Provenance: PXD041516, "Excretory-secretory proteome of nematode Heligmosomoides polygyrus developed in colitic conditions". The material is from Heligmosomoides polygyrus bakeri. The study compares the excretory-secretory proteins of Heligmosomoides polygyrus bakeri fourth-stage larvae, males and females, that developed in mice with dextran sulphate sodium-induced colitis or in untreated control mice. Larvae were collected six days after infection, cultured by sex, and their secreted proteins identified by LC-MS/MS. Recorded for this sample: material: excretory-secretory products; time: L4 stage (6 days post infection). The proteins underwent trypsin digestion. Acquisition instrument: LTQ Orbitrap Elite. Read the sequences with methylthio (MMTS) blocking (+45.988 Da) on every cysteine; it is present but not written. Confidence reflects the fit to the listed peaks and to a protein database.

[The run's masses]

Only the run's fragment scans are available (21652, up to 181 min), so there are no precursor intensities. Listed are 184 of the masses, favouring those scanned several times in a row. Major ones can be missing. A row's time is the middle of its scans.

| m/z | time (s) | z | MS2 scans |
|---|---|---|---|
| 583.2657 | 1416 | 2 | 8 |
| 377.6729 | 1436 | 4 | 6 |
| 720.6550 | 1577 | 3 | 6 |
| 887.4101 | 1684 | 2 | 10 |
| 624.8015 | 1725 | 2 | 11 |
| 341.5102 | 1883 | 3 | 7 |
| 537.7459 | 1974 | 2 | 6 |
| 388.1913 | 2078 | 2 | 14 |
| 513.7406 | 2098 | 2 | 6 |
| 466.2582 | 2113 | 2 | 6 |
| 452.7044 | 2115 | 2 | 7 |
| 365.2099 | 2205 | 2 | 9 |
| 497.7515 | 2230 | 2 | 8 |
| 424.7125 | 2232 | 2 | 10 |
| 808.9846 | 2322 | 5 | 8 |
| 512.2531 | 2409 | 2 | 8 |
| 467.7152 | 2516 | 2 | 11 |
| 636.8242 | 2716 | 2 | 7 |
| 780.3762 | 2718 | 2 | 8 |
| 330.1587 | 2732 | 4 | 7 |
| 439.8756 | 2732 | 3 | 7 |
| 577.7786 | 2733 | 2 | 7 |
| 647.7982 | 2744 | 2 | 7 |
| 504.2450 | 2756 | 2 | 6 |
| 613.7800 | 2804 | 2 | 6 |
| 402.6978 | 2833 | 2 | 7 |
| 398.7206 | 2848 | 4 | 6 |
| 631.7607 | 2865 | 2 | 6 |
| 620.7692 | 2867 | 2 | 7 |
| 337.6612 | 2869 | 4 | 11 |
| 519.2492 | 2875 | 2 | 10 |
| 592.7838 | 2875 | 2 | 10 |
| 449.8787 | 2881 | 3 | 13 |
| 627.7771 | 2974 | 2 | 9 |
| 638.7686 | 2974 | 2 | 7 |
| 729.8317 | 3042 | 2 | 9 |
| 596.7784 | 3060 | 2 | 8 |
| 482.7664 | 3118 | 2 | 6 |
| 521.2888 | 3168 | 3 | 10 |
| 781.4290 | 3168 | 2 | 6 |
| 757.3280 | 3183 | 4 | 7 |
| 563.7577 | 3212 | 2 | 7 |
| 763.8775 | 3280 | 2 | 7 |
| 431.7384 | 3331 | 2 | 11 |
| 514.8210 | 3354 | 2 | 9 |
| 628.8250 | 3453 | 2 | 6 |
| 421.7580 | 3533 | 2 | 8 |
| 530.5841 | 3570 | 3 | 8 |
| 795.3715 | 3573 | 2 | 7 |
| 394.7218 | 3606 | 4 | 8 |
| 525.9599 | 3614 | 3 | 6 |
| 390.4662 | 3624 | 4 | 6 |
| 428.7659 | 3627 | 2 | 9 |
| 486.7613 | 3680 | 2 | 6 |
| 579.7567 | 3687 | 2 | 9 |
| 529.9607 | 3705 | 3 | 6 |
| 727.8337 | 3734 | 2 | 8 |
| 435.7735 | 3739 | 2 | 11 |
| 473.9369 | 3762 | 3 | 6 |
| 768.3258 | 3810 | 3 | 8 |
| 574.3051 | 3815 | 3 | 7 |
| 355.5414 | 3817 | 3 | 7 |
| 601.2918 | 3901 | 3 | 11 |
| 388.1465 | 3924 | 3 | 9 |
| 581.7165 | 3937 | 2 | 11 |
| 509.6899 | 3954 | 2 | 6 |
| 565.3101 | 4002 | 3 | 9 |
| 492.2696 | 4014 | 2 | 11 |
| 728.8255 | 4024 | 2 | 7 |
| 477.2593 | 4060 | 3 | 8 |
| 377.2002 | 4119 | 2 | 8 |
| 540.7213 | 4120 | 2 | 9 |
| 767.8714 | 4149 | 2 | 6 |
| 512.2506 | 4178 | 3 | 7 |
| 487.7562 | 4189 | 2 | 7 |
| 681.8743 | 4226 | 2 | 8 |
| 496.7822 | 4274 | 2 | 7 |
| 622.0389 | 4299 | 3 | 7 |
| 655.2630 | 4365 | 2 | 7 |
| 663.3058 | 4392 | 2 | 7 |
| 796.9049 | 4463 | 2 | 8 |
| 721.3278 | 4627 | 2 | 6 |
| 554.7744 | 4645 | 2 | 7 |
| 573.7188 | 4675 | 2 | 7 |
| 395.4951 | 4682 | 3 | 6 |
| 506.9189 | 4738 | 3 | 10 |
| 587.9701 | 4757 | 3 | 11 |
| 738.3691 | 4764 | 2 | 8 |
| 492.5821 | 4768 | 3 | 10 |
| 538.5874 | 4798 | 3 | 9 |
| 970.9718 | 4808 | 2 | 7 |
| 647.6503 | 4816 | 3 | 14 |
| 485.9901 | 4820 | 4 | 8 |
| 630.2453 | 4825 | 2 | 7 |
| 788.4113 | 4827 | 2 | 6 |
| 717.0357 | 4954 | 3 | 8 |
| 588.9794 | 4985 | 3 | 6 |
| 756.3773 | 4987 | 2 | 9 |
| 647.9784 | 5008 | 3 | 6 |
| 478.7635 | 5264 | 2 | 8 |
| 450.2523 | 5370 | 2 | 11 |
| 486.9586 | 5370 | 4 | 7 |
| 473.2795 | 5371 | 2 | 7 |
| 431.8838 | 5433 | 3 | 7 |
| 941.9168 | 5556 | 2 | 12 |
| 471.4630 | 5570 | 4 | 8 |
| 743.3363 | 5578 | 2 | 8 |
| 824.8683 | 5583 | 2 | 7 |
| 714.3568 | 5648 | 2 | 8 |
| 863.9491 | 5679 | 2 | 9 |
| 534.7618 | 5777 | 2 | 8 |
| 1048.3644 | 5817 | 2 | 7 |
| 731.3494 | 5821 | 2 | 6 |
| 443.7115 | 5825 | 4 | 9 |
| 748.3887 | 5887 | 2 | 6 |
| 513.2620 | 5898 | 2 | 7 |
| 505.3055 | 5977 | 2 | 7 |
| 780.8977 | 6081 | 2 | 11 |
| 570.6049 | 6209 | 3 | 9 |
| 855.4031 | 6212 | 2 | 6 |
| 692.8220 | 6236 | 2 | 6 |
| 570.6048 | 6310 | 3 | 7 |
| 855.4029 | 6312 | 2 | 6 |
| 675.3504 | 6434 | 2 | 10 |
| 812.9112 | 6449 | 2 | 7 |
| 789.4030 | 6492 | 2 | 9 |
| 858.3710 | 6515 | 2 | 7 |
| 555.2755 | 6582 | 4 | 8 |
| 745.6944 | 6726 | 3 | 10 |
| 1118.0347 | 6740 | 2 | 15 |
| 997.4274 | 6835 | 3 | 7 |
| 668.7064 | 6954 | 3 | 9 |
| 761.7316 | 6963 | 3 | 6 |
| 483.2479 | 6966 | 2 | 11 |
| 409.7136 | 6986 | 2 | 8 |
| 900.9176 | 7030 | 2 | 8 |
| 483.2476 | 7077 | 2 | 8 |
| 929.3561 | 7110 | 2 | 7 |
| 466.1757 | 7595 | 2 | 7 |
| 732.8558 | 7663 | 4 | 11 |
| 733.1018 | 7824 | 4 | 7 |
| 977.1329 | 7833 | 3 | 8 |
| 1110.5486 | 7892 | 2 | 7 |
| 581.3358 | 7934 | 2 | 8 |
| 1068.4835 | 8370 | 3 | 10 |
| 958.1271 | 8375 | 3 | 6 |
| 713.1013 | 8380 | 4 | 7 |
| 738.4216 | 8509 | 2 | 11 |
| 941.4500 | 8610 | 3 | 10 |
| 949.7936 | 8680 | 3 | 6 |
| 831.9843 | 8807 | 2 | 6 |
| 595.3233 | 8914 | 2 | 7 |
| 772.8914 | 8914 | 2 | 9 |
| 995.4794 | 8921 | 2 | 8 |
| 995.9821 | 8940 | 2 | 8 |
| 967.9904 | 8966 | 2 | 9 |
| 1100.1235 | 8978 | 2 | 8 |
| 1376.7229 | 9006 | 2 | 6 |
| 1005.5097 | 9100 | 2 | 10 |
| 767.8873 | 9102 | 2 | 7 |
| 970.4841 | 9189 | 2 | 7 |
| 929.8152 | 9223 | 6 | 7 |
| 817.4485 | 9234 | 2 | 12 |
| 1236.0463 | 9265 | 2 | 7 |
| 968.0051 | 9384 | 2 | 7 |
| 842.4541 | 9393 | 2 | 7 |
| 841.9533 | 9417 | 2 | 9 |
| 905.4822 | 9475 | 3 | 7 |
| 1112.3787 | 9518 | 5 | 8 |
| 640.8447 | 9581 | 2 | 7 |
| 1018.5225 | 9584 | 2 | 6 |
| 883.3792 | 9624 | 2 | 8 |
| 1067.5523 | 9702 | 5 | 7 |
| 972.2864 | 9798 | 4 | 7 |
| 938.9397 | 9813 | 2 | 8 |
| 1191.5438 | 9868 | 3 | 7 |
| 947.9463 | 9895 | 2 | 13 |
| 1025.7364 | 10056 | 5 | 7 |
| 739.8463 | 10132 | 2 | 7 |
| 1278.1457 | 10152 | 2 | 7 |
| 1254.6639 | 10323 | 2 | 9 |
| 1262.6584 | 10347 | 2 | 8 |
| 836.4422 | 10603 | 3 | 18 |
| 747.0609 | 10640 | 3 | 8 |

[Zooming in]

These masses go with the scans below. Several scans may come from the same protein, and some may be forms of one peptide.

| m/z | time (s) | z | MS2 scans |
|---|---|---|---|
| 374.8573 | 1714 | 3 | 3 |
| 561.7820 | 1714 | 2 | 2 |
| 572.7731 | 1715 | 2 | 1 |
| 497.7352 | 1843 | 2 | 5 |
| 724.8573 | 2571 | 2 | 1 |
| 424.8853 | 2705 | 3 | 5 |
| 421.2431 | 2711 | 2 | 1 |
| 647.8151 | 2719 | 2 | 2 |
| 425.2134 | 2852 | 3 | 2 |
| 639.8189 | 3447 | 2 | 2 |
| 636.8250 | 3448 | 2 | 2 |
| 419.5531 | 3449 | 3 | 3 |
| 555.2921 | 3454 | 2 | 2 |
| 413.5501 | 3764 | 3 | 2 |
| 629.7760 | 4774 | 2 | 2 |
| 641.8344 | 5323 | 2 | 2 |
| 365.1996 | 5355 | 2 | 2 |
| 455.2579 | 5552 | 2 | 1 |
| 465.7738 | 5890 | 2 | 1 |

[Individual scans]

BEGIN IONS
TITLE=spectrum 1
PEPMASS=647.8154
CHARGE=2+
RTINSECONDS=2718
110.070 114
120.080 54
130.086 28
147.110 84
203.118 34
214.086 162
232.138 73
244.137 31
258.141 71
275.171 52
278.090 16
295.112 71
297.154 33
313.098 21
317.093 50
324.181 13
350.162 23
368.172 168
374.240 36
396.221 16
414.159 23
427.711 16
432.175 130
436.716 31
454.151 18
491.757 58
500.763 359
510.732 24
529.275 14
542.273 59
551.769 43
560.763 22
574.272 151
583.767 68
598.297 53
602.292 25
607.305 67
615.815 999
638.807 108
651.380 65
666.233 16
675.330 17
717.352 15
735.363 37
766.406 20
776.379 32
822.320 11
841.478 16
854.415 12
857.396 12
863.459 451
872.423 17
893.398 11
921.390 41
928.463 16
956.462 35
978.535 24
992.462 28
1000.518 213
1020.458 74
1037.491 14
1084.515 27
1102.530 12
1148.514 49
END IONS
Rank 1: FM[Oxidation]HPDGVVVQK, carrying a sodium ion in place of a proton (+21.982 Da) at an undetermined site
Confidence: very likely, 90%
Annotated peaks:
110.070 → immonium H
120.080 → immonium F
130.086 → y1-NH3
275.171 → y2
295.112 → b2
368.172 → b3-CH4SO
374.240 → y3
414.159 → b3-H2O
491.757 → y9-H2O++
500.763 → y9++
510.732 → b9++
615.815 → precursor-CH4SO++
638.807 → precursor-H2O++
666.233 → b5
766.406 → y7
822.320 → b7
857.396 → b8-CH4SO
863.459 → y8
893.398 → a8
921.390 → b8
956.462 → b9-CH4SO
992.462 → a9
1000.518 → y9
1020.458 → b9
1084.515 → b10-CH4SO
1148.514 → b10

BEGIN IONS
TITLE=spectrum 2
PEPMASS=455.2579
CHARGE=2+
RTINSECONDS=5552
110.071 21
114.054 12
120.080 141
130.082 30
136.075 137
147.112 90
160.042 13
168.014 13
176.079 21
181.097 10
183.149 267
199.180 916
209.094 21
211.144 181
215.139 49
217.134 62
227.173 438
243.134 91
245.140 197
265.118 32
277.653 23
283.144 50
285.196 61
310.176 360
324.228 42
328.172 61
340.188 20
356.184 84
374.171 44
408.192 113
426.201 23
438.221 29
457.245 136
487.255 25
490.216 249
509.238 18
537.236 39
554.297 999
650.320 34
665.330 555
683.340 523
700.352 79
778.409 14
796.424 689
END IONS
Rank 1: ILEPFYK
Confidence: near certain, 99%
Annotated peaks:
120.080 → immonium F
136.075 → immonium Y
147.112 → y1
199.180 → a2
215.139 → int. LE-CO
227.173 → b2
243.134 → int. LE
277.653 → y4++
310.176 → y2
340.188 → int. LEP
374.171 → int. EPF
408.192 → int. PFY
457.245 → y3
487.255 → int. LEPF
537.236 → int. EPFY
554.297 → y4
665.330 → y5-H2O
683.340 → y5
778.409 → y6-H2O
796.424 → y6

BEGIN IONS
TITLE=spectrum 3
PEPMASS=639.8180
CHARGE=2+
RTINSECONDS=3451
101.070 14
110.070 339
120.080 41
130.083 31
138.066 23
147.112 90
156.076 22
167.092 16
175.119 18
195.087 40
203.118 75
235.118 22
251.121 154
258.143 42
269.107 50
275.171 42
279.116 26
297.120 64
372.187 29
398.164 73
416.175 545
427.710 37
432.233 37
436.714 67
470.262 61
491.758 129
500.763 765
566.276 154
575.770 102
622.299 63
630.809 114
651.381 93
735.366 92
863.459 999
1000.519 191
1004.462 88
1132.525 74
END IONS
Against scan 1, this peptide measures about 15.99 Da lighter. Shared peaks include scan 1's y2, y8, y9 and y9++. Shifted by that mass: scan 1's b2 to 279.116, b9 to 1004.462, b10 to 1132.525.
Rank 1: FMHPDGVVVQK plus a sodium ion in place of a proton (+21.982 Da), site not determined
Confidence: very likely, 90%
Annotated peaks:
101.070 → immonium Q
110.070 → immonium H
120.080 → immonium F
147.112 → y1
235.118 → int. HP
251.121 → a2
258.143 → y2-NH3
269.107 → int. MH
275.171 → y2
279.116 → b2
398.164 → b3-H2O
416.175 → b3
432.233 → y8++
491.758 → y9-H2O++
500.763 → y9++
630.809 → precursor-H2O++
863.459 → y8
1000.519 → y9
1004.462 → b9
1132.525 → b10

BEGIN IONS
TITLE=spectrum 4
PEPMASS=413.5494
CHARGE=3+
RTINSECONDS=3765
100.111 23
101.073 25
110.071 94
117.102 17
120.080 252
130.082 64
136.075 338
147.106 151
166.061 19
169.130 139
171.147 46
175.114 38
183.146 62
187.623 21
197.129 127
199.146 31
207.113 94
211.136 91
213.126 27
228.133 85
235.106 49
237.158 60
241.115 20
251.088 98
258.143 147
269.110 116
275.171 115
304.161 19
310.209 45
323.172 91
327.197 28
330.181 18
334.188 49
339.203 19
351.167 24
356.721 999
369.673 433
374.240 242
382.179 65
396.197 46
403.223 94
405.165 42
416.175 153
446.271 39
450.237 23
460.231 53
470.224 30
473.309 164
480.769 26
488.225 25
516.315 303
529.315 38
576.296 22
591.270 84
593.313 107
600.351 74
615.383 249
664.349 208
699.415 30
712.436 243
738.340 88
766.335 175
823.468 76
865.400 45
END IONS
Against scan 3, the neutral mass is about 40.00 Da lighter. Recurring here: that scan's b3 and y2. Moved by the same mass, divided by the ion's charge: scan 3's y8 to 823.468, y9++ to 480.769.
Rank 1: FMHPD[Dehydrated]GVVVQK
Confidence: very likely, 85%
Annotated peaks:
110.071 → immonium H
120.080 → immonium F
187.623 → y3++
237.158 → y4++
258.143 → y2-NH3
275.171 → y2
351.167 → int. PD[Dehydrated]GV
374.240 → y3
416.175 → b3
450.237 → int. PD[Dehydrated]GVV
473.309 → y4
480.769 → y9++
738.340 → a7
766.335 → b7
823.468 → y8
865.400 → b8

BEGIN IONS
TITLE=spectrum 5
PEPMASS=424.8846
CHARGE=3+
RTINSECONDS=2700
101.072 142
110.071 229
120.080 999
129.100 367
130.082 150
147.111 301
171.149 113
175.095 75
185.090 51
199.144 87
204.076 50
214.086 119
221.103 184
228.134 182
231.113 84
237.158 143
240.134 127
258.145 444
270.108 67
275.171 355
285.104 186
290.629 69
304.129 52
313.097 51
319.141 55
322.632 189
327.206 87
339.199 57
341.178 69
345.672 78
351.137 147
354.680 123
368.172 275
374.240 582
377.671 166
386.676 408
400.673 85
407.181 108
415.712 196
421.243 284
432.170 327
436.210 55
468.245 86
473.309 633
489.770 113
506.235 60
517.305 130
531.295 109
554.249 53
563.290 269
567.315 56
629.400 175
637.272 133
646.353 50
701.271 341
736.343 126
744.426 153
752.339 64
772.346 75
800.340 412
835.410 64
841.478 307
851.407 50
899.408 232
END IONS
Against scan 1, this peptide measures about 21.98 Da lighter. Recurring here: that scan's y2 and y3. Moved by the same mass, divided by the ion's charge: scan 1's b7 to 800.340, b8 to 899.408, y7 to 744.426, y8 to 841.478, y9++ to 489.770.
Rank 1: FM[Oxidation]HPDGVVVQK
Confidence: near certain, 99%
Annotated peaks:
101.072 → immonium Q
110.071 → immonium H
120.080 → immonium F
147.111 → y1
171.149 → int. VV-CO
199.144 → int. VV
228.134 → int. VQ
231.113 → b2-CH4SO
237.158 → y4++
258.145 → y2-NH3
270.108 → int. PDG
275.171 → y2
285.104 → int. M[Oxidation]H
322.632 → b5++
351.137 → b6++
368.172 → b3-CH4SO
374.240 → y3
400.673 → b7++
421.243 → y8++
432.170 → b3
468.245 → int. PDGVV
473.309 → y4
489.770 → y9++
531.295 → y10-CH4SO++
563.290 → y10++
567.315 → int. PDGVVV
629.400 → y6
637.272 → b6-CH4SO
701.271 → b6
736.343 → b7-CH4SO
744.426 → y7
772.346 → a7
800.340 → b7
835.410 → b8-CH4SO
841.478 → y8
899.408 → b8

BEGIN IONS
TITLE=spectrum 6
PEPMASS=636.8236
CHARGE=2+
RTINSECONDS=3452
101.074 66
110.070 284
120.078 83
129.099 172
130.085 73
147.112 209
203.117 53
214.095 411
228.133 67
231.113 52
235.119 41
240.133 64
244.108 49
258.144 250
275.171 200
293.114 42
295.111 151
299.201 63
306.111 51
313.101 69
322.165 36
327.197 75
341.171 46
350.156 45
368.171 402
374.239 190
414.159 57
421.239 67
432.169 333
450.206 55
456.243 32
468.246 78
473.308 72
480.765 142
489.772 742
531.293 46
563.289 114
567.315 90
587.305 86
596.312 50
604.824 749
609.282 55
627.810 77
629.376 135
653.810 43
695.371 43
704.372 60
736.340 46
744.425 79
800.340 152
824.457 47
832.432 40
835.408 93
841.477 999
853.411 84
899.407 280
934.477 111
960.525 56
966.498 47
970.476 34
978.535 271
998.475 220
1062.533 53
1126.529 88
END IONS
Same neutral mass as scan 5, in a different charge state, but 13 min later. The peaks in common include that scan's y2, y3, y4, y7, y8, y8++, y9++ and y10++.
Rank 1: FM[Oxidation]HPDGVVVQK
Confidence: near certain, 99%
Annotated peaks:
110.070 → immonium H
120.078 → immonium F
130.085 → y1-NH3
147.112 → y1
228.133 → int. VQ
231.113 → b2-CH4SO
235.119 → int. HP
258.144 → y2-NH3
275.171 → y2
295.111 → b2
368.171 → b3-CH4SO
374.239 → y3
414.159 → b3-H2O
421.239 → y8++
432.169 → b3
450.206 → b8++
468.246 → int. PDGVV
473.308 → y4
480.765 → y9-H2O++
489.772 → y9++
531.293 → y10-CH4SO++
563.289 → y10++
567.315 → int. PDGVVV
604.824 → precursor-CH4SO++
736.340 → b7-CH4SO
744.425 → y7
800.340 → b7
824.457 → y8-NH3
835.408 → b8-CH4SO
841.477 → y8
899.407 → b8
934.477 → b9-CH4SO
960.525 → y9-H2O
970.476 → a9
978.535 → y9
998.475 → b9
1062.533 → b10-CH4SO
1126.529 → b10

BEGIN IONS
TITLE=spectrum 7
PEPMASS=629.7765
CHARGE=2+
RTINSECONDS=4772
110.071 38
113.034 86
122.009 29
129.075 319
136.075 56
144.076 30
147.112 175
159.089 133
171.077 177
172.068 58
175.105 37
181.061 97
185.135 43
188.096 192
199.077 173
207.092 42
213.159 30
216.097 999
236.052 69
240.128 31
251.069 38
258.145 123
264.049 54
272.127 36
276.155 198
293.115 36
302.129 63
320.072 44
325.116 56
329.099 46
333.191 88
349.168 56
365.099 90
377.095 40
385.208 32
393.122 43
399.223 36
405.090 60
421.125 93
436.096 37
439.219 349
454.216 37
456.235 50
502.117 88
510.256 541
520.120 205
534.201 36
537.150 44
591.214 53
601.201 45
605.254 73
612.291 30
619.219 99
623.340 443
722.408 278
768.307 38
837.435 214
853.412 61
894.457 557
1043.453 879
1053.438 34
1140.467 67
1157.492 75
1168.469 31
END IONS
Rank 1: TNCGDVIAYEK
Confidence: near certain, 99%
Annotated peaks:
136.075 → immonium Y
147.112 → y1
213.159 → int. VI
216.097 → b2
236.052 → int. NC-CO
258.145 → y2-H2O
264.049 → int. NC
276.155 → y2
293.115 → int. YE
365.099 → b3
385.208 → int. GDVI
399.223 → int. DVIA
405.090 → b4-NH3
436.096 → int. NCGD
439.219 → y3
510.256 → y4
520.120 → b5-NH3
623.340 → y5
722.408 → y6
837.435 → y7
894.457 → y8
1043.453 → y9
1140.467 → y10-NH3
1157.492 → y10

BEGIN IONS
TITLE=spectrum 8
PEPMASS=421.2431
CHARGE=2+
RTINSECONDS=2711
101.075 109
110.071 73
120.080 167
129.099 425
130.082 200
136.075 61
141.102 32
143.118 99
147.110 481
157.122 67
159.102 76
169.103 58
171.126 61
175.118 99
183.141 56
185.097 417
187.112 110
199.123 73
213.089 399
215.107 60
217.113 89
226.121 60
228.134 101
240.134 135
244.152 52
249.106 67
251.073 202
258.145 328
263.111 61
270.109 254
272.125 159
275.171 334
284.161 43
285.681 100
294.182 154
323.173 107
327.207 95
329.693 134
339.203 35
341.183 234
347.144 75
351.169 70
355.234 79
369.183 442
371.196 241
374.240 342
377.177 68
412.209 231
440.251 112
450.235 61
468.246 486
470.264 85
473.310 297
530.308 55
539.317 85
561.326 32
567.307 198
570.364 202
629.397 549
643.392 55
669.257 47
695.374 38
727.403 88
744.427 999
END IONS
Compared with scan 4, the neutral mass is about 397.15 Da lighter. Shared peaks include scan 4's y2, y3 and y4. Moved by the same mass: scan 4's b7 to 369.183 (b4 here), b8 to 468.246 (b5 here).
Rank 1: PDGVVVQK
Confidence: near certain, 99%
Annotated peaks:
147.110 → y1
213.089 → b2
228.134 → int. VQ
258.145 → y2-NH3
270.109 → b3
272.125 → int. DGV
275.171 → y2
341.183 → a4
351.169 → b4-H2O
355.234 → int. GVVV
369.183 → b4
371.196 → int. DGVV
374.240 → y3
440.251 → a5
450.235 → b5-H2O
468.246 → b5
473.310 → y4
539.317 → a6
567.307 → b6
629.397 → y6
695.374 → b7
727.403 → y7-NH3
744.427 → y7

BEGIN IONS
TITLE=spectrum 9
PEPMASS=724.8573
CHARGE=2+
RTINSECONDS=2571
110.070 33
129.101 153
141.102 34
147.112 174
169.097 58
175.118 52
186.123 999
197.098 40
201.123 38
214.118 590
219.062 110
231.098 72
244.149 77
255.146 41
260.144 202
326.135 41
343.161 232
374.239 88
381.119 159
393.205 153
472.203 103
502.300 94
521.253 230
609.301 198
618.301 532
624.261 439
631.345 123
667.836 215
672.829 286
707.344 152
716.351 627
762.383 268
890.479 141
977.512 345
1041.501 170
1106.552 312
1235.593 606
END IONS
Rank 1: NVEESKMEQNLK
Confidence: near certain, 99%
Annotated peaks:
129.101 → y1-H2O
147.112 → y1
186.123 → a2
214.118 → b2
260.144 → int. KM
326.135 → b3-NH3
343.161 → b3
374.239 → y3
472.203 → b4
502.300 → y4
609.301 → y10-H2O++
618.301 → y10++
631.345 → y5
667.836 → y11++
716.351 → precursor-NH3++
762.383 → y6
890.479 → y7
977.512 → y8
1106.552 → y9
1235.593 → y10

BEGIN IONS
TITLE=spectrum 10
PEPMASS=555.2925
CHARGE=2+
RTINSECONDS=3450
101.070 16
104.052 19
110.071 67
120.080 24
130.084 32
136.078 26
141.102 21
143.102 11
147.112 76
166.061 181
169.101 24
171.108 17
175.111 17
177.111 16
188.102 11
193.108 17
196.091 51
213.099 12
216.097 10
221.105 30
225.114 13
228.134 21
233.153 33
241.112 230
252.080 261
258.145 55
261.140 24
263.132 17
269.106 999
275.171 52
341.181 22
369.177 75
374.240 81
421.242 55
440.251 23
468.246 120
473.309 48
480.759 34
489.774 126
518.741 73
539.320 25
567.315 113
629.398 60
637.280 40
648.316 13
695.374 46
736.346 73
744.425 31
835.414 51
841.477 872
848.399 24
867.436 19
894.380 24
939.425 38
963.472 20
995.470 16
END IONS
Against scan 8, the neutral mass is about 268.10 Da heavier. The peaks in common include scan 8's y1, y2, y3, y4, y6 and y7. Shifted by that mass: that scan's b4 to 637.280 (b6 here), b5 to 736.346 (b7 here), b6 to 835.414 (b8 here), b7 to 963.472 (b9 here).
Rank 1: MHPDGVVVQK
Confidence: near certain, 99%
Annotated peaks:
101.070 → immonium Q
104.052 → immonium M
110.071 → immonium H
130.084 → y1-NH3
147.112 → y1
228.134 → int. VQ
241.112 → a2
258.145 → y2-NH3
269.106 → b2
275.171 → y2
369.177 → int. PDGV
374.240 → y3
421.242 → y8++
468.246 → int. PDGVV
473.309 → y4
489.774 → y9++
567.315 → int. PDGVVV
629.398 → y6
637.280 → b6
736.346 → b7
744.425 → y7
835.414 → b8
841.477 → y8
963.472 → b9

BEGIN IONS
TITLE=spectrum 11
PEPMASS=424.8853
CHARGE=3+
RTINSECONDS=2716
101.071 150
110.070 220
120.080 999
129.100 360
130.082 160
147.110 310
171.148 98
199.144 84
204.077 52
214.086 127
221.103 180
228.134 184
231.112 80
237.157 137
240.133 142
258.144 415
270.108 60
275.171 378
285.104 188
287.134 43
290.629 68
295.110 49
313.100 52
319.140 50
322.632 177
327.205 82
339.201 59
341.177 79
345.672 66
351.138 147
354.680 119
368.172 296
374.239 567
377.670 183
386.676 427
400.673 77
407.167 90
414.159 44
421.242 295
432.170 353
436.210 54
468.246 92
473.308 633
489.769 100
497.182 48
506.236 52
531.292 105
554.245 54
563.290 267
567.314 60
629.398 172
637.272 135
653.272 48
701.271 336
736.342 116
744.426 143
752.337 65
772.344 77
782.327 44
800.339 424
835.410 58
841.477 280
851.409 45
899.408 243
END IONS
The same neutral mass as scan 6, at another charge, but 12 min earlier. Recurring here: scan 6's y2, y3, y4, y7, y8, y8++, y9++ and y10++.
Rank 1: FM[Oxidation]HPDGVVVQK
Confidence: near certain, 99%
Annotated peaks:
101.071 → immonium Q
110.070 → immonium H
120.080 → immonium F
171.148 → int. VV-CO
199.144 → int. VV
228.134 → int. VQ
231.112 → b2-CH4SO
237.157 → y4++
258.144 → y2-NH3
270.108 → int. PDG
275.171 → y2
285.104 → int. M[Oxidation]H
295.110 → b2
322.632 → b5++
327.205 → int. VVQ
351.138 → b6++
368.172 → b3-CH4SO
374.239 → y3
400.673 → b7++
407.167 → int. HPDG
414.159 → b3-H2O
421.242 → y8++
432.170 → b3
468.246 → int. PDGVV
473.308 → y4
489.769 → y9++
497.182 → int. M[Oxidation]HPD
531.292 → y10-CH4SO++
563.290 → y10++
567.314 → int. PDGVVV
629.398 → y6
637.272 → b6-CH4SO
701.271 → b6
736.342 → b7-CH4SO
744.426 → y7
772.344 → a7
782.327 → b7-H2O
800.339 → b7
835.410 → b8-CH4SO
841.477 → y8
899.408 → b8

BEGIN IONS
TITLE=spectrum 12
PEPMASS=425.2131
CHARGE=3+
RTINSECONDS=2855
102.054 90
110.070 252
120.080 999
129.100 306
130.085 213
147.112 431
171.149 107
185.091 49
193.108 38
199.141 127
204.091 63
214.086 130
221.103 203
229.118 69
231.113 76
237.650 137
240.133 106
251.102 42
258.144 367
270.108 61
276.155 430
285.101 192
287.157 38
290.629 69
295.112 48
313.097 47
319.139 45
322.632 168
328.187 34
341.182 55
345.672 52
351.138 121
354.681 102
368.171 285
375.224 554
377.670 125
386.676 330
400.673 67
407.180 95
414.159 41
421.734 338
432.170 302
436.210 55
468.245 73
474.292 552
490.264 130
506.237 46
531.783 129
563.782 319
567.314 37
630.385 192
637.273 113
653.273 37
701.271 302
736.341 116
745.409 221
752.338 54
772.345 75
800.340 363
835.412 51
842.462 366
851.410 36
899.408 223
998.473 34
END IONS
Relative to scan 11, this peptide measures about 0.98 Da heavier. Recurring here: scan 11's b2, b3, b5++, b6, b6++, b7, b7++ and b8. Shifted by that mass, divided by the ion's charge: that scan's y2 to 276.155, y3 to 375.224, y4 to 474.292, y4++ to 237.650, y6 to 630.385.
Rank 1: FM[Oxidation]HPDGVVVQ[Deamidated]K
Confidence: near certain, 99%
Annotated peaks:
110.070 → immonium H
120.080 → immonium F
130.085 → y1-NH3
147.112 → y1
229.118 → int. VQ[Deamidated]
231.113 → b2-CH4SO
237.650 → y4++
258.144 → y2-H2O
270.108 → int. PDG
276.155 → y2
285.101 → int. M[Oxidation]H
295.112 → b2
322.632 → b5++
328.187 → int. VVQ[Deamidated]
351.138 → b6++
368.171 → b3-CH4SO
375.224 → y3
400.673 → b7++
414.159 → b3-H2O
421.734 → y8++
432.170 → b3
468.245 → int. PDGVV
474.292 → y4
490.264 → y9++
531.783 → y10-CH4SO++
563.782 → y10++
567.314 → int. PDGVVV
630.385 → y6
637.273 → b6-CH4SO
701.271 → b6
736.341 → b7-CH4SO
745.409 → y7
772.345 → a7
800.340 → b7
835.412 → b8-CH4SO
842.462 → y8
899.408 → b8
998.473 → b9

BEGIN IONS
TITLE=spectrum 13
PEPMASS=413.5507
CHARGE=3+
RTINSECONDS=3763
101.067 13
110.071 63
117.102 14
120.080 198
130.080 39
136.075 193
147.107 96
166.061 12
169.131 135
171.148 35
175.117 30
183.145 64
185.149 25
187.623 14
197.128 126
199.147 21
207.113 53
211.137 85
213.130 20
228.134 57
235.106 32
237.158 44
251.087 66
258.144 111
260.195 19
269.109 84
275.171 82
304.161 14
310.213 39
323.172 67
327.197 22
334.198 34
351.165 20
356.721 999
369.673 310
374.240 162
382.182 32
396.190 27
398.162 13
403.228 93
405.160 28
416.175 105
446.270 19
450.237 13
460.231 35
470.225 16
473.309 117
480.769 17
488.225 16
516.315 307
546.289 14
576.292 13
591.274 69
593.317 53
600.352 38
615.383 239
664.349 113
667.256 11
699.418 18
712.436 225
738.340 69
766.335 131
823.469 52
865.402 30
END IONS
The same precursor as scan 4 and at about the same time. Shared peaks include scan 4's b8, y2, y3, y3++, y4, y4++, y8 and y9++.
Rank 1: FMHPD[Dehydrated]GVVVQK
Confidence: very likely, 85%
Annotated peaks:
110.071 → immonium H
120.080 → immonium F
187.623 → y3++
237.158 → y4++
258.144 → y2-NH3
275.171 → y2
351.165 → int. PD[Dehydrated]GV
374.240 → y3
398.162 → b3-H2O
403.228 → y8-H2O++
416.175 → b3
450.237 → int. PD[Dehydrated]GVV
473.309 → y4
480.769 → y9++
546.289 → y10++
738.340 → a7
766.335 → b7
823.469 → y8
865.402 → b8

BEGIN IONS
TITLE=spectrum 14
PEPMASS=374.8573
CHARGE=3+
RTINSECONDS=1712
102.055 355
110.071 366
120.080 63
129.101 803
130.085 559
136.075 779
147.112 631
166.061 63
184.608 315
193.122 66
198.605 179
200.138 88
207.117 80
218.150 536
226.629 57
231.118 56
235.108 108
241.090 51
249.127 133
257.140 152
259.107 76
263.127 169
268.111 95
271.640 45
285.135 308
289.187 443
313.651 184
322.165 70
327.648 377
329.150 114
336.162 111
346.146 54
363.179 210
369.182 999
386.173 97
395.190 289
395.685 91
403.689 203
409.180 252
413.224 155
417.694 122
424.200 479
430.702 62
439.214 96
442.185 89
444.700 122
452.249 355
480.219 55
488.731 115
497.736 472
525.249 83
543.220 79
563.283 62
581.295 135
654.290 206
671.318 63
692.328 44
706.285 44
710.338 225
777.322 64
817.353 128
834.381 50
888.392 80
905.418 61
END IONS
Rank 1: KFHEEYAAK
Confidence: near certain, 99%
Annotated peaks:
102.055 → immonium E
110.071 → immonium H
120.080 → immonium F
130.085 → y1-NH3
136.075 → immonium Y
147.112 → y1
198.605 → b3-NH3++
200.138 → y2-H2O
207.117 → b3++
218.150 → y2
226.629 → y4++
235.108 → int. YA
257.140 → int. FH-CO
263.127 → b4-NH3++
271.640 → b4++
285.135 → int. FH
289.187 → y3
327.648 → b5-NH3++
336.162 → b5++
369.182 → precursor-NH3+++
409.180 → b6-NH3++
417.694 → b6++
424.200 → y7++
444.700 → b7-NH3++
452.249 → y4
480.219 → b8-NH3++
488.731 → b8++
497.736 → y8++
525.249 → b4-NH3
543.220 → int. FHEE
563.283 → y5-H2O
581.295 → y5
654.290 → b5-NH3
671.318 → b5
692.328 → y6-H2O
710.338 → y6
817.353 → b6-NH3
834.381 → b6
888.392 → b7-NH3
905.418 → b7

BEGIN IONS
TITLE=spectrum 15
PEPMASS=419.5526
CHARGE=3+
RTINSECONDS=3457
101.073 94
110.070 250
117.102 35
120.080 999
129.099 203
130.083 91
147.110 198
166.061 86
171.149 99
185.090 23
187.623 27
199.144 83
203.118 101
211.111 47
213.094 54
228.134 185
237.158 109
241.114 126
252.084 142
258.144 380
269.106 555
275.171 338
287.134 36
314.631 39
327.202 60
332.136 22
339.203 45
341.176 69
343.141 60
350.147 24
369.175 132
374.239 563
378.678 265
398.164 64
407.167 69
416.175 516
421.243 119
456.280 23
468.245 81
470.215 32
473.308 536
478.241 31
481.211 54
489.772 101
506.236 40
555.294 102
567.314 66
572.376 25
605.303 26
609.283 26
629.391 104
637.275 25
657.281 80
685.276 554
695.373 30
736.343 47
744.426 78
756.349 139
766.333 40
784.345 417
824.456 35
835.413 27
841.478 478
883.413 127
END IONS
Compared with scan 5, this peptide measures about 16.00 Da lighter. Shared peaks include that scan's y2, y3, y4, y4++, y7, y8, y8++ and y9++. Moved by the same mass, divided by the ion's charge: that scan's b3 to 416.175, b5++ to 314.631, b6 to 685.276, b6++ to 343.141, b7 to 784.345.
Rank 1: FMHPDGVVVQK
Confidence: near certain, 99%
Annotated peaks:
110.070 → immonium H
120.080 → immonium F
147.110 → y1
171.149 → int. VV-CO
187.623 → y3++
199.144 → int. VV
228.134 → int. VQ
237.158 → y4++
241.114 → int. MH-CO
258.144 → y2-NH3
269.106 → int. MH
275.171 → y2
314.631 → b5++
327.202 → int. VVQ
343.141 → b6++
350.147 → int. HPD
369.175 → int. PDGV
374.239 → y3
398.164 → b3-H2O
407.167 → int. HPDG
416.175 → b3
421.243 → y8++
456.280 → y4-NH3
468.245 → int. PDGVV
473.308 → y4
489.772 → y9++
555.294 → y10++
567.314 → int. PDGVVV
572.376 → y5
657.281 → a6
685.276 → b6
744.426 → y7
756.349 → a7
766.333 → b7-H2O
784.345 → b7
824.456 → y8-NH3
841.478 → y8
883.413 → b8

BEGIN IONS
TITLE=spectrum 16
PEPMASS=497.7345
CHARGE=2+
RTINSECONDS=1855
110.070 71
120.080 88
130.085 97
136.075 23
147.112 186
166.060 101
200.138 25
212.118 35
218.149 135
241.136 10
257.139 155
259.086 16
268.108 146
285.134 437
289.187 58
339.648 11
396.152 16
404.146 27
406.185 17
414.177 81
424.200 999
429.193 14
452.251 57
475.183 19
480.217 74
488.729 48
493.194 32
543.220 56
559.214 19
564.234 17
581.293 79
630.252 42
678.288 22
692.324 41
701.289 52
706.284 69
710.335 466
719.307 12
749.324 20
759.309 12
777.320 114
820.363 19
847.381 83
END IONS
Compared with scan 14, the neutral mass is about 128.10 Da lighter. Shared peaks include scan 14's y1, y2, y3, y4, y5, y6 and y7++. Moved by the same mass: that scan's b5 to 543.220 (b4 here), b6 to 706.284 (b5 here), b7 to 777.320 (b6 here).
Rank 1: FHEEYAAK
Confidence: near certain, 99%
Annotated peaks:
110.070 → immonium H
120.080 → immonium F
130.085 → y1-NH3
136.075 → immonium Y
147.112 → y1
200.138 → y2-H2O
218.149 → y2
257.139 → a2
285.134 → b2
289.187 → y3
396.152 → int. HEE
414.177 → b3
424.200 → y7++
452.251 → y4
488.729 → precursor-H2O++
493.194 → int. EEYA
543.220 → b4
559.214 → int. HEEY
581.293 → y5
678.288 → a5
692.324 → y6-H2O
706.284 → b5
710.335 → y6
749.324 → a6
759.309 → b6-H2O
777.320 → b6

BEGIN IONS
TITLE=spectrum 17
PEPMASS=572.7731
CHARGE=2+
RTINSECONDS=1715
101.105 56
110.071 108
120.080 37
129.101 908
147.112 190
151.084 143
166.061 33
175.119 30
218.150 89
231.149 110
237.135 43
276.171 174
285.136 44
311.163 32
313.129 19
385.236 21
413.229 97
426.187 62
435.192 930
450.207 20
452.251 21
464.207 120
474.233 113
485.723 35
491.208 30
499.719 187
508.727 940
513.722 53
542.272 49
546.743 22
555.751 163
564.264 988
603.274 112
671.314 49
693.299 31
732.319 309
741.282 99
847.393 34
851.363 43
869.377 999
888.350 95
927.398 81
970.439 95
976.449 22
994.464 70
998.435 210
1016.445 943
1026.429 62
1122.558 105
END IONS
Against scan 14, this peptide measures about 21.98 Da heavier. Shared peaks include that scan's y1, y2 and y4. Moved by the same mass, divided by the ion's charge: scan 14's b5 to 693.299, b7 to 927.398, b8++ to 499.719, y5 to 603.274, y6 to 732.319.
Rank 1: KFHEEYAAK with a sodium ion in place of a proton (+21.982 Da) (unlocalised)
Confidence: very likely, 90%
Annotated peaks:
110.071 → immonium H
120.080 → immonium F
129.101 → y1-H2O
147.112 → y1
218.150 → y2
276.171 → b2
285.136 → int. FH
385.236 → a3
413.229 → b3
426.187 → y7-H2O++
435.192 → y7++
452.251 → y4
464.207 → b7++
491.208 → b8-NH3++
499.719 → b8++
508.727 → y8++
542.272 → b4
564.264 → precursor-NH3++
603.274 → y5
693.299 → b5
732.319 → y6
851.363 → y7-H2O
869.377 → y7
927.398 → b7
970.439 → a8
998.435 → b8
1016.445 → y8

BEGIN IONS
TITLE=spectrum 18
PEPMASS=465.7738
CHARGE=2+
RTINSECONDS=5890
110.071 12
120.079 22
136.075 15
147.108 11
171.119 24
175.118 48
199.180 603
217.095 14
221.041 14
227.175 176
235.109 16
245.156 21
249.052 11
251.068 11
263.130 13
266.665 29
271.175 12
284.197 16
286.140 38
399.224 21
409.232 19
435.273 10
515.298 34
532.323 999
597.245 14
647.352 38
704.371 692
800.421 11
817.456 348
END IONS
Rank 1: ILGDPFIR
Confidence: near certain, 98%
Annotated peaks:
120.079 → immonium F
175.118 → y1
199.180 → a2
227.175 → b2
266.665 → y4++
271.175 → y2-NH3
284.197 → b3
286.140 → int. LGD
399.224 → b4
409.232 → y7++
435.273 → y3
515.298 → y4-NH3
532.323 → y4
647.352 → y5
704.371 → y6
817.456 → y7

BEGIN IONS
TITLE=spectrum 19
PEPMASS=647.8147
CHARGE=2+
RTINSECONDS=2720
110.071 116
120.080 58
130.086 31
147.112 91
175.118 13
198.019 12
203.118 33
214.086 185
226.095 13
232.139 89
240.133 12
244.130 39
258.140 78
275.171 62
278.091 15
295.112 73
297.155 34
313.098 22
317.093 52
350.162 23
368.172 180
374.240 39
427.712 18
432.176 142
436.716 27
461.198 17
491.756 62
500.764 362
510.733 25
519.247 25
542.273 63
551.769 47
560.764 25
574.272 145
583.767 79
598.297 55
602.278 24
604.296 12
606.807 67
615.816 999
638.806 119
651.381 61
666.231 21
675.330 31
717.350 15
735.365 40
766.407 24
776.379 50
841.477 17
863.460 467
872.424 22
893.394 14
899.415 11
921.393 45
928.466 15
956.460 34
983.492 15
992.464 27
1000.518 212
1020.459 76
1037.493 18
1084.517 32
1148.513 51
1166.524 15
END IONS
Same precursor as scan 1 and at about the same time. Recurring here: scan 1's b9++, b10, y2, y3, y7, y8, y9 and y9++.
Rank 1: FM[Oxidation]HPDGVVVQK with a sodium ion in place of a proton (+21.982 Da) (unlocalised)
Confidence: very likely, 90%
Annotated peaks:
110.071 → immonium H
120.080 → immonium F
130.086 → y1-NH3
147.112 → y1
275.171 → y2
295.112 → b2
368.172 → b3-CH4SO
374.240 → y3
461.198 → b8++
491.756 → y9-H2O++
500.764 → y9++
510.733 → b9++
615.816 → precursor-CH4SO++
638.806 → precursor-H2O++
666.231 → b5
766.407 → y7
863.460 → y8
893.394 → a8
921.393 → b8
956.460 → b9-CH4SO
983.492 → y9-NH3
992.464 → a9
1000.518 → y9
1020.459 → b9
1084.517 → b10-CH4SO
1148.513 → b10

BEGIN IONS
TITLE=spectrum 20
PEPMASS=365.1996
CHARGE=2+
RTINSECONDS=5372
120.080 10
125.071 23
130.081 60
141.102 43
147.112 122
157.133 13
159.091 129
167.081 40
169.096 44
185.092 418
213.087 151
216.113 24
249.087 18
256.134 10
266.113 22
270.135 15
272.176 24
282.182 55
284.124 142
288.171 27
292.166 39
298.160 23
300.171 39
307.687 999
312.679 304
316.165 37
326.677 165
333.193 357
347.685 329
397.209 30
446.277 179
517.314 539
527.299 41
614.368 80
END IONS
Rank 1: no confident match

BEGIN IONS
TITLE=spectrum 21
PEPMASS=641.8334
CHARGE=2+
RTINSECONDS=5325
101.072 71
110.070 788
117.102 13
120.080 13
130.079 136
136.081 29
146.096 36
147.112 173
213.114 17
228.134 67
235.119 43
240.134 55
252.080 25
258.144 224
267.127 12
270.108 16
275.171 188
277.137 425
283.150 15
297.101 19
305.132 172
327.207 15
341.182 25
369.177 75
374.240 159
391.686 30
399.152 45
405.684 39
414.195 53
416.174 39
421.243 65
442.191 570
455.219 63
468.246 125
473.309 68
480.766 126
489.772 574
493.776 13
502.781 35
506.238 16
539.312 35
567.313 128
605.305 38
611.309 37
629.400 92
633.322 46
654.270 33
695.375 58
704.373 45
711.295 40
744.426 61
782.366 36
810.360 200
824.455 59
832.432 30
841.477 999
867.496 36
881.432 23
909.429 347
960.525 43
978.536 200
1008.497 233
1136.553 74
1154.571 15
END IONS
Compared with scan 15, the neutral mass is about 26.02 Da heavier. Recurring here: that scan's y1, y2, y3, y4, y7, y8, y8++ and y9++. Shifted by that mass: scan 15's b3 to 442.191, b6 to 711.295, b7 to 810.360, b8 to 909.429.
Rank 1: [Delta:H(2)C(2)]-FMHPDGVVVQK
Confidence: likely, 80%
Annotated peaks:
101.072 → immonium Q
110.070 → immonium H
120.080 → immonium F
146.096 → a1
147.112 → y1
228.134 → int. VQ
235.119 → int. HP
258.144 → y2-NH3
270.108 → int. PDG
275.171 → y2
277.137 → a2
305.132 → b2
369.177 → int. PDGV
374.240 → y3
405.684 → b7++
414.195 → a3
421.243 → y8++
442.191 → b3
455.219 → b8++
468.246 → int. PDGVV
473.309 → y4
480.766 → y9-H2O++
489.772 → y9++
567.313 → int. PDGVVV
629.400 → y6
633.322 → precursor-NH3++
654.270 → b5
711.295 → b6
744.426 → y7
782.366 → a7
810.360 → b7
824.455 → y8-NH3
841.477 → y8
881.432 → a8
909.429 → b8
960.525 → y9-H2O
978.536 → y9
1008.497 → b9
1136.553 → b10

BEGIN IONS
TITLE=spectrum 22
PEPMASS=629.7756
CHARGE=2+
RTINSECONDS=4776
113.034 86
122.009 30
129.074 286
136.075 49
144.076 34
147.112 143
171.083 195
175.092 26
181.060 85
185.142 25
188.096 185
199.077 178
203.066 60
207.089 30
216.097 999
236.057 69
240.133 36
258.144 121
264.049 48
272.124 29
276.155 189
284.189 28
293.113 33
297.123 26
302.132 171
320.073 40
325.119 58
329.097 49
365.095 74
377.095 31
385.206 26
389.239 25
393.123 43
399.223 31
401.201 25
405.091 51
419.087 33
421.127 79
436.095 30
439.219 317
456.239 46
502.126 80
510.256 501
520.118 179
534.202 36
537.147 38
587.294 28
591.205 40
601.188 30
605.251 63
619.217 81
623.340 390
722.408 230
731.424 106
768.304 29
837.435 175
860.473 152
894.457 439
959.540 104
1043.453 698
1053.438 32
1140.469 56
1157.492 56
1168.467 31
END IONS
The same precursor as scan 7 and at about the same time. Shared peaks include that scan's y3, y4, y5, y6, y7, y8, y9 and y10.
Rank 1: TNCGDVIAYEK
Confidence: near certain, 99%
Annotated peaks:
136.075 → immonium Y
147.112 → y1
216.097 → b2
258.144 → y2-H2O
264.049 → int. NC
272.124 → int. GDV
276.155 → y2
293.113 → int. YE
365.095 → b3
385.206 → int. GDVI
399.223 → int. DVIA
405.091 → b4-NH3
436.095 → int. NCGD
439.219 → y3
510.256 → y4
520.118 → b5-NH3
537.147 → b5
623.340 → y5
722.408 → y6
837.435 → y7
894.457 → y8
1043.453 → y9
1140.469 → y10-NH3
1157.492 → y10

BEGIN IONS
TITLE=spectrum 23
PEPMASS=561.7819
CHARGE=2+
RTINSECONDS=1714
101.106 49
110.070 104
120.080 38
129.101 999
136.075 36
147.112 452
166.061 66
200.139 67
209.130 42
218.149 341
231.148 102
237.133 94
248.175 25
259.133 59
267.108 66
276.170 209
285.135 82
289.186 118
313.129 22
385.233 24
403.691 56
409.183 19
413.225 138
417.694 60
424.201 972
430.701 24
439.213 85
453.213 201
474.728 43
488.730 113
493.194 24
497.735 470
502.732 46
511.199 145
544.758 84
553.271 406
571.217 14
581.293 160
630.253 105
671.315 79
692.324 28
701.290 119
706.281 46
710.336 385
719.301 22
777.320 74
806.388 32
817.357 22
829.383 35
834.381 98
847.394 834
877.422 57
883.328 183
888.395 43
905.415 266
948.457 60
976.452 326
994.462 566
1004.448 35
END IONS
The same neutral mass as scan 14, at another charge and at about the same time. Recurring here: that scan's b8++, y1, y2, y3, y5, y6, y7++ and y8++.
Rank 1: KFHEEYAAK
Confidence: near certain, 99%
Annotated peaks:
101.106 → a1
110.070 → immonium H
120.080 → immonium F
129.101 → y1-H2O
136.075 → immonium Y
147.112 → y1
200.139 → y2-H2O
218.149 → y2
248.175 → a2
267.108 → int. HE
276.170 → b2
285.135 → int. FH
289.186 → y3
385.233 → a3
409.183 → b6-NH3++
413.225 → b3
417.694 → b6++
424.201 → y7++
453.213 → b7++
488.730 → b8++
493.194 → int. EEYA
497.735 → y8++
553.271 → precursor-NH3++
581.293 → y5
671.315 → b5
692.324 → y6-H2O
710.336 → y6
806.388 → a6
817.357 → b6-NH3
829.383 → y7-H2O
834.381 → b6
847.394 → y7
877.422 → a7
888.395 → b7-NH3
905.415 → b7
948.457 → a8
976.452 → b8
994.462 → y8

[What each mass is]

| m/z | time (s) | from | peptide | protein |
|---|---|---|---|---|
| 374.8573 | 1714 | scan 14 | KFHEEYAAK | SnoaL-like domain-containing protein (A0A183F2I9) |
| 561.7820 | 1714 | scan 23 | KFHEEYAAK | SnoaL-like domain-containing protein (A0A183F2I9) |
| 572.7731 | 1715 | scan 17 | KFHEEYAAK with a sodium ion in place of a proton (+21.982 Da) (unlocalised) | SnoaL-like domain-containing protein (A0A183F2I9) |
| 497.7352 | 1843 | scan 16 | FHEEYAAK | SnoaL-like domain-containing protein (A0A183F2I9) |
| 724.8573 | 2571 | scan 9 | NVEESKMEQNLK | SnoaL-like domain-containing protein (A0A183F2I9) |
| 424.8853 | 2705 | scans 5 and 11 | FM[Oxidation]HPDGVVVQK | SnoaL-like domain-containing protein (A0A183F2I9) |
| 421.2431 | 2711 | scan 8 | PDGVVVQK | SnoaL-like domain-containing protein (A0A183F2I9) |
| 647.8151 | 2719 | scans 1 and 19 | FM[Oxidation]HPDGVVVQK plus a sodium ion in place of a proton (+21.982 Da), site not determined | SnoaL-like domain-containing protein (A0A183F2I9) |
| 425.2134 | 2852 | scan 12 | FM[Oxidation]HPDGVVVQ[Deamidated]K | SnoaL-like domain-containing protein (A0A183F2I9) |
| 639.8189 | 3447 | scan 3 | FMHPDGVVVQK + a sodium ion in place of a proton (+21.982 Da) (site open) | SnoaL-like domain-containing protein (A0A183F2I9) |
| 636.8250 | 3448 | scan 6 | FM[Oxidation]HPDGVVVQK | SnoaL-like domain-containing protein (A0A183F2I9) |
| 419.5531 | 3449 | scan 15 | FMHPDGVVVQK | SnoaL-like domain-containing protein (A0A183F2I9) |
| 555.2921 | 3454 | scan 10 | MHPDGVVVQK | SnoaL-like domain-containing protein (A0A183F2I9) |
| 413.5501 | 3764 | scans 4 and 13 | FMHPD[Dehydrated]GVVVQK | SnoaL-like domain-containing protein (A0A183F2I9) |
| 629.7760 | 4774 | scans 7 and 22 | TNCGDVIAYEK | Peptidase A1 domain-containing protein (A0A183G8H7) |
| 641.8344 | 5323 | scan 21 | [Delta:H(2)C(2)]-FMHPDGVVVQK (uncertain) | SnoaL-like domain-containing protein (A0A183F2I9), if the peptide is right |
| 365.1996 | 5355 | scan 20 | unknown | - |
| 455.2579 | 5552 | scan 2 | ILEPFYK | SnoaL-like domain-containing protein (A0A183F2I9) |
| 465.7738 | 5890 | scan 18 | ILGDPFIR | Peptidase A1 domain-containing protein (A0A183G8H7) |

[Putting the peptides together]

- Scans 1, 2, 3, 4, 5, 6, 8, 9, 10, 11, 12, 13, 14, 15, 16, 17, 19 and 23: 7 peptides of SnoaL-like domain-containing protein (HPBE_LOCUS351, A0A183F2I9). These scans cover residues 20-26, 31-53 and 74-82 of its 151 residues. Scan 21 may belong here too.
- Scans 7, 18 and 22: 2 peptides of Peptidase A1 domain-containing protein (HPBE_LOCUS18174, A0A183G8H7). These scans cover residues 21-31 and 134-141 of its 162 residues.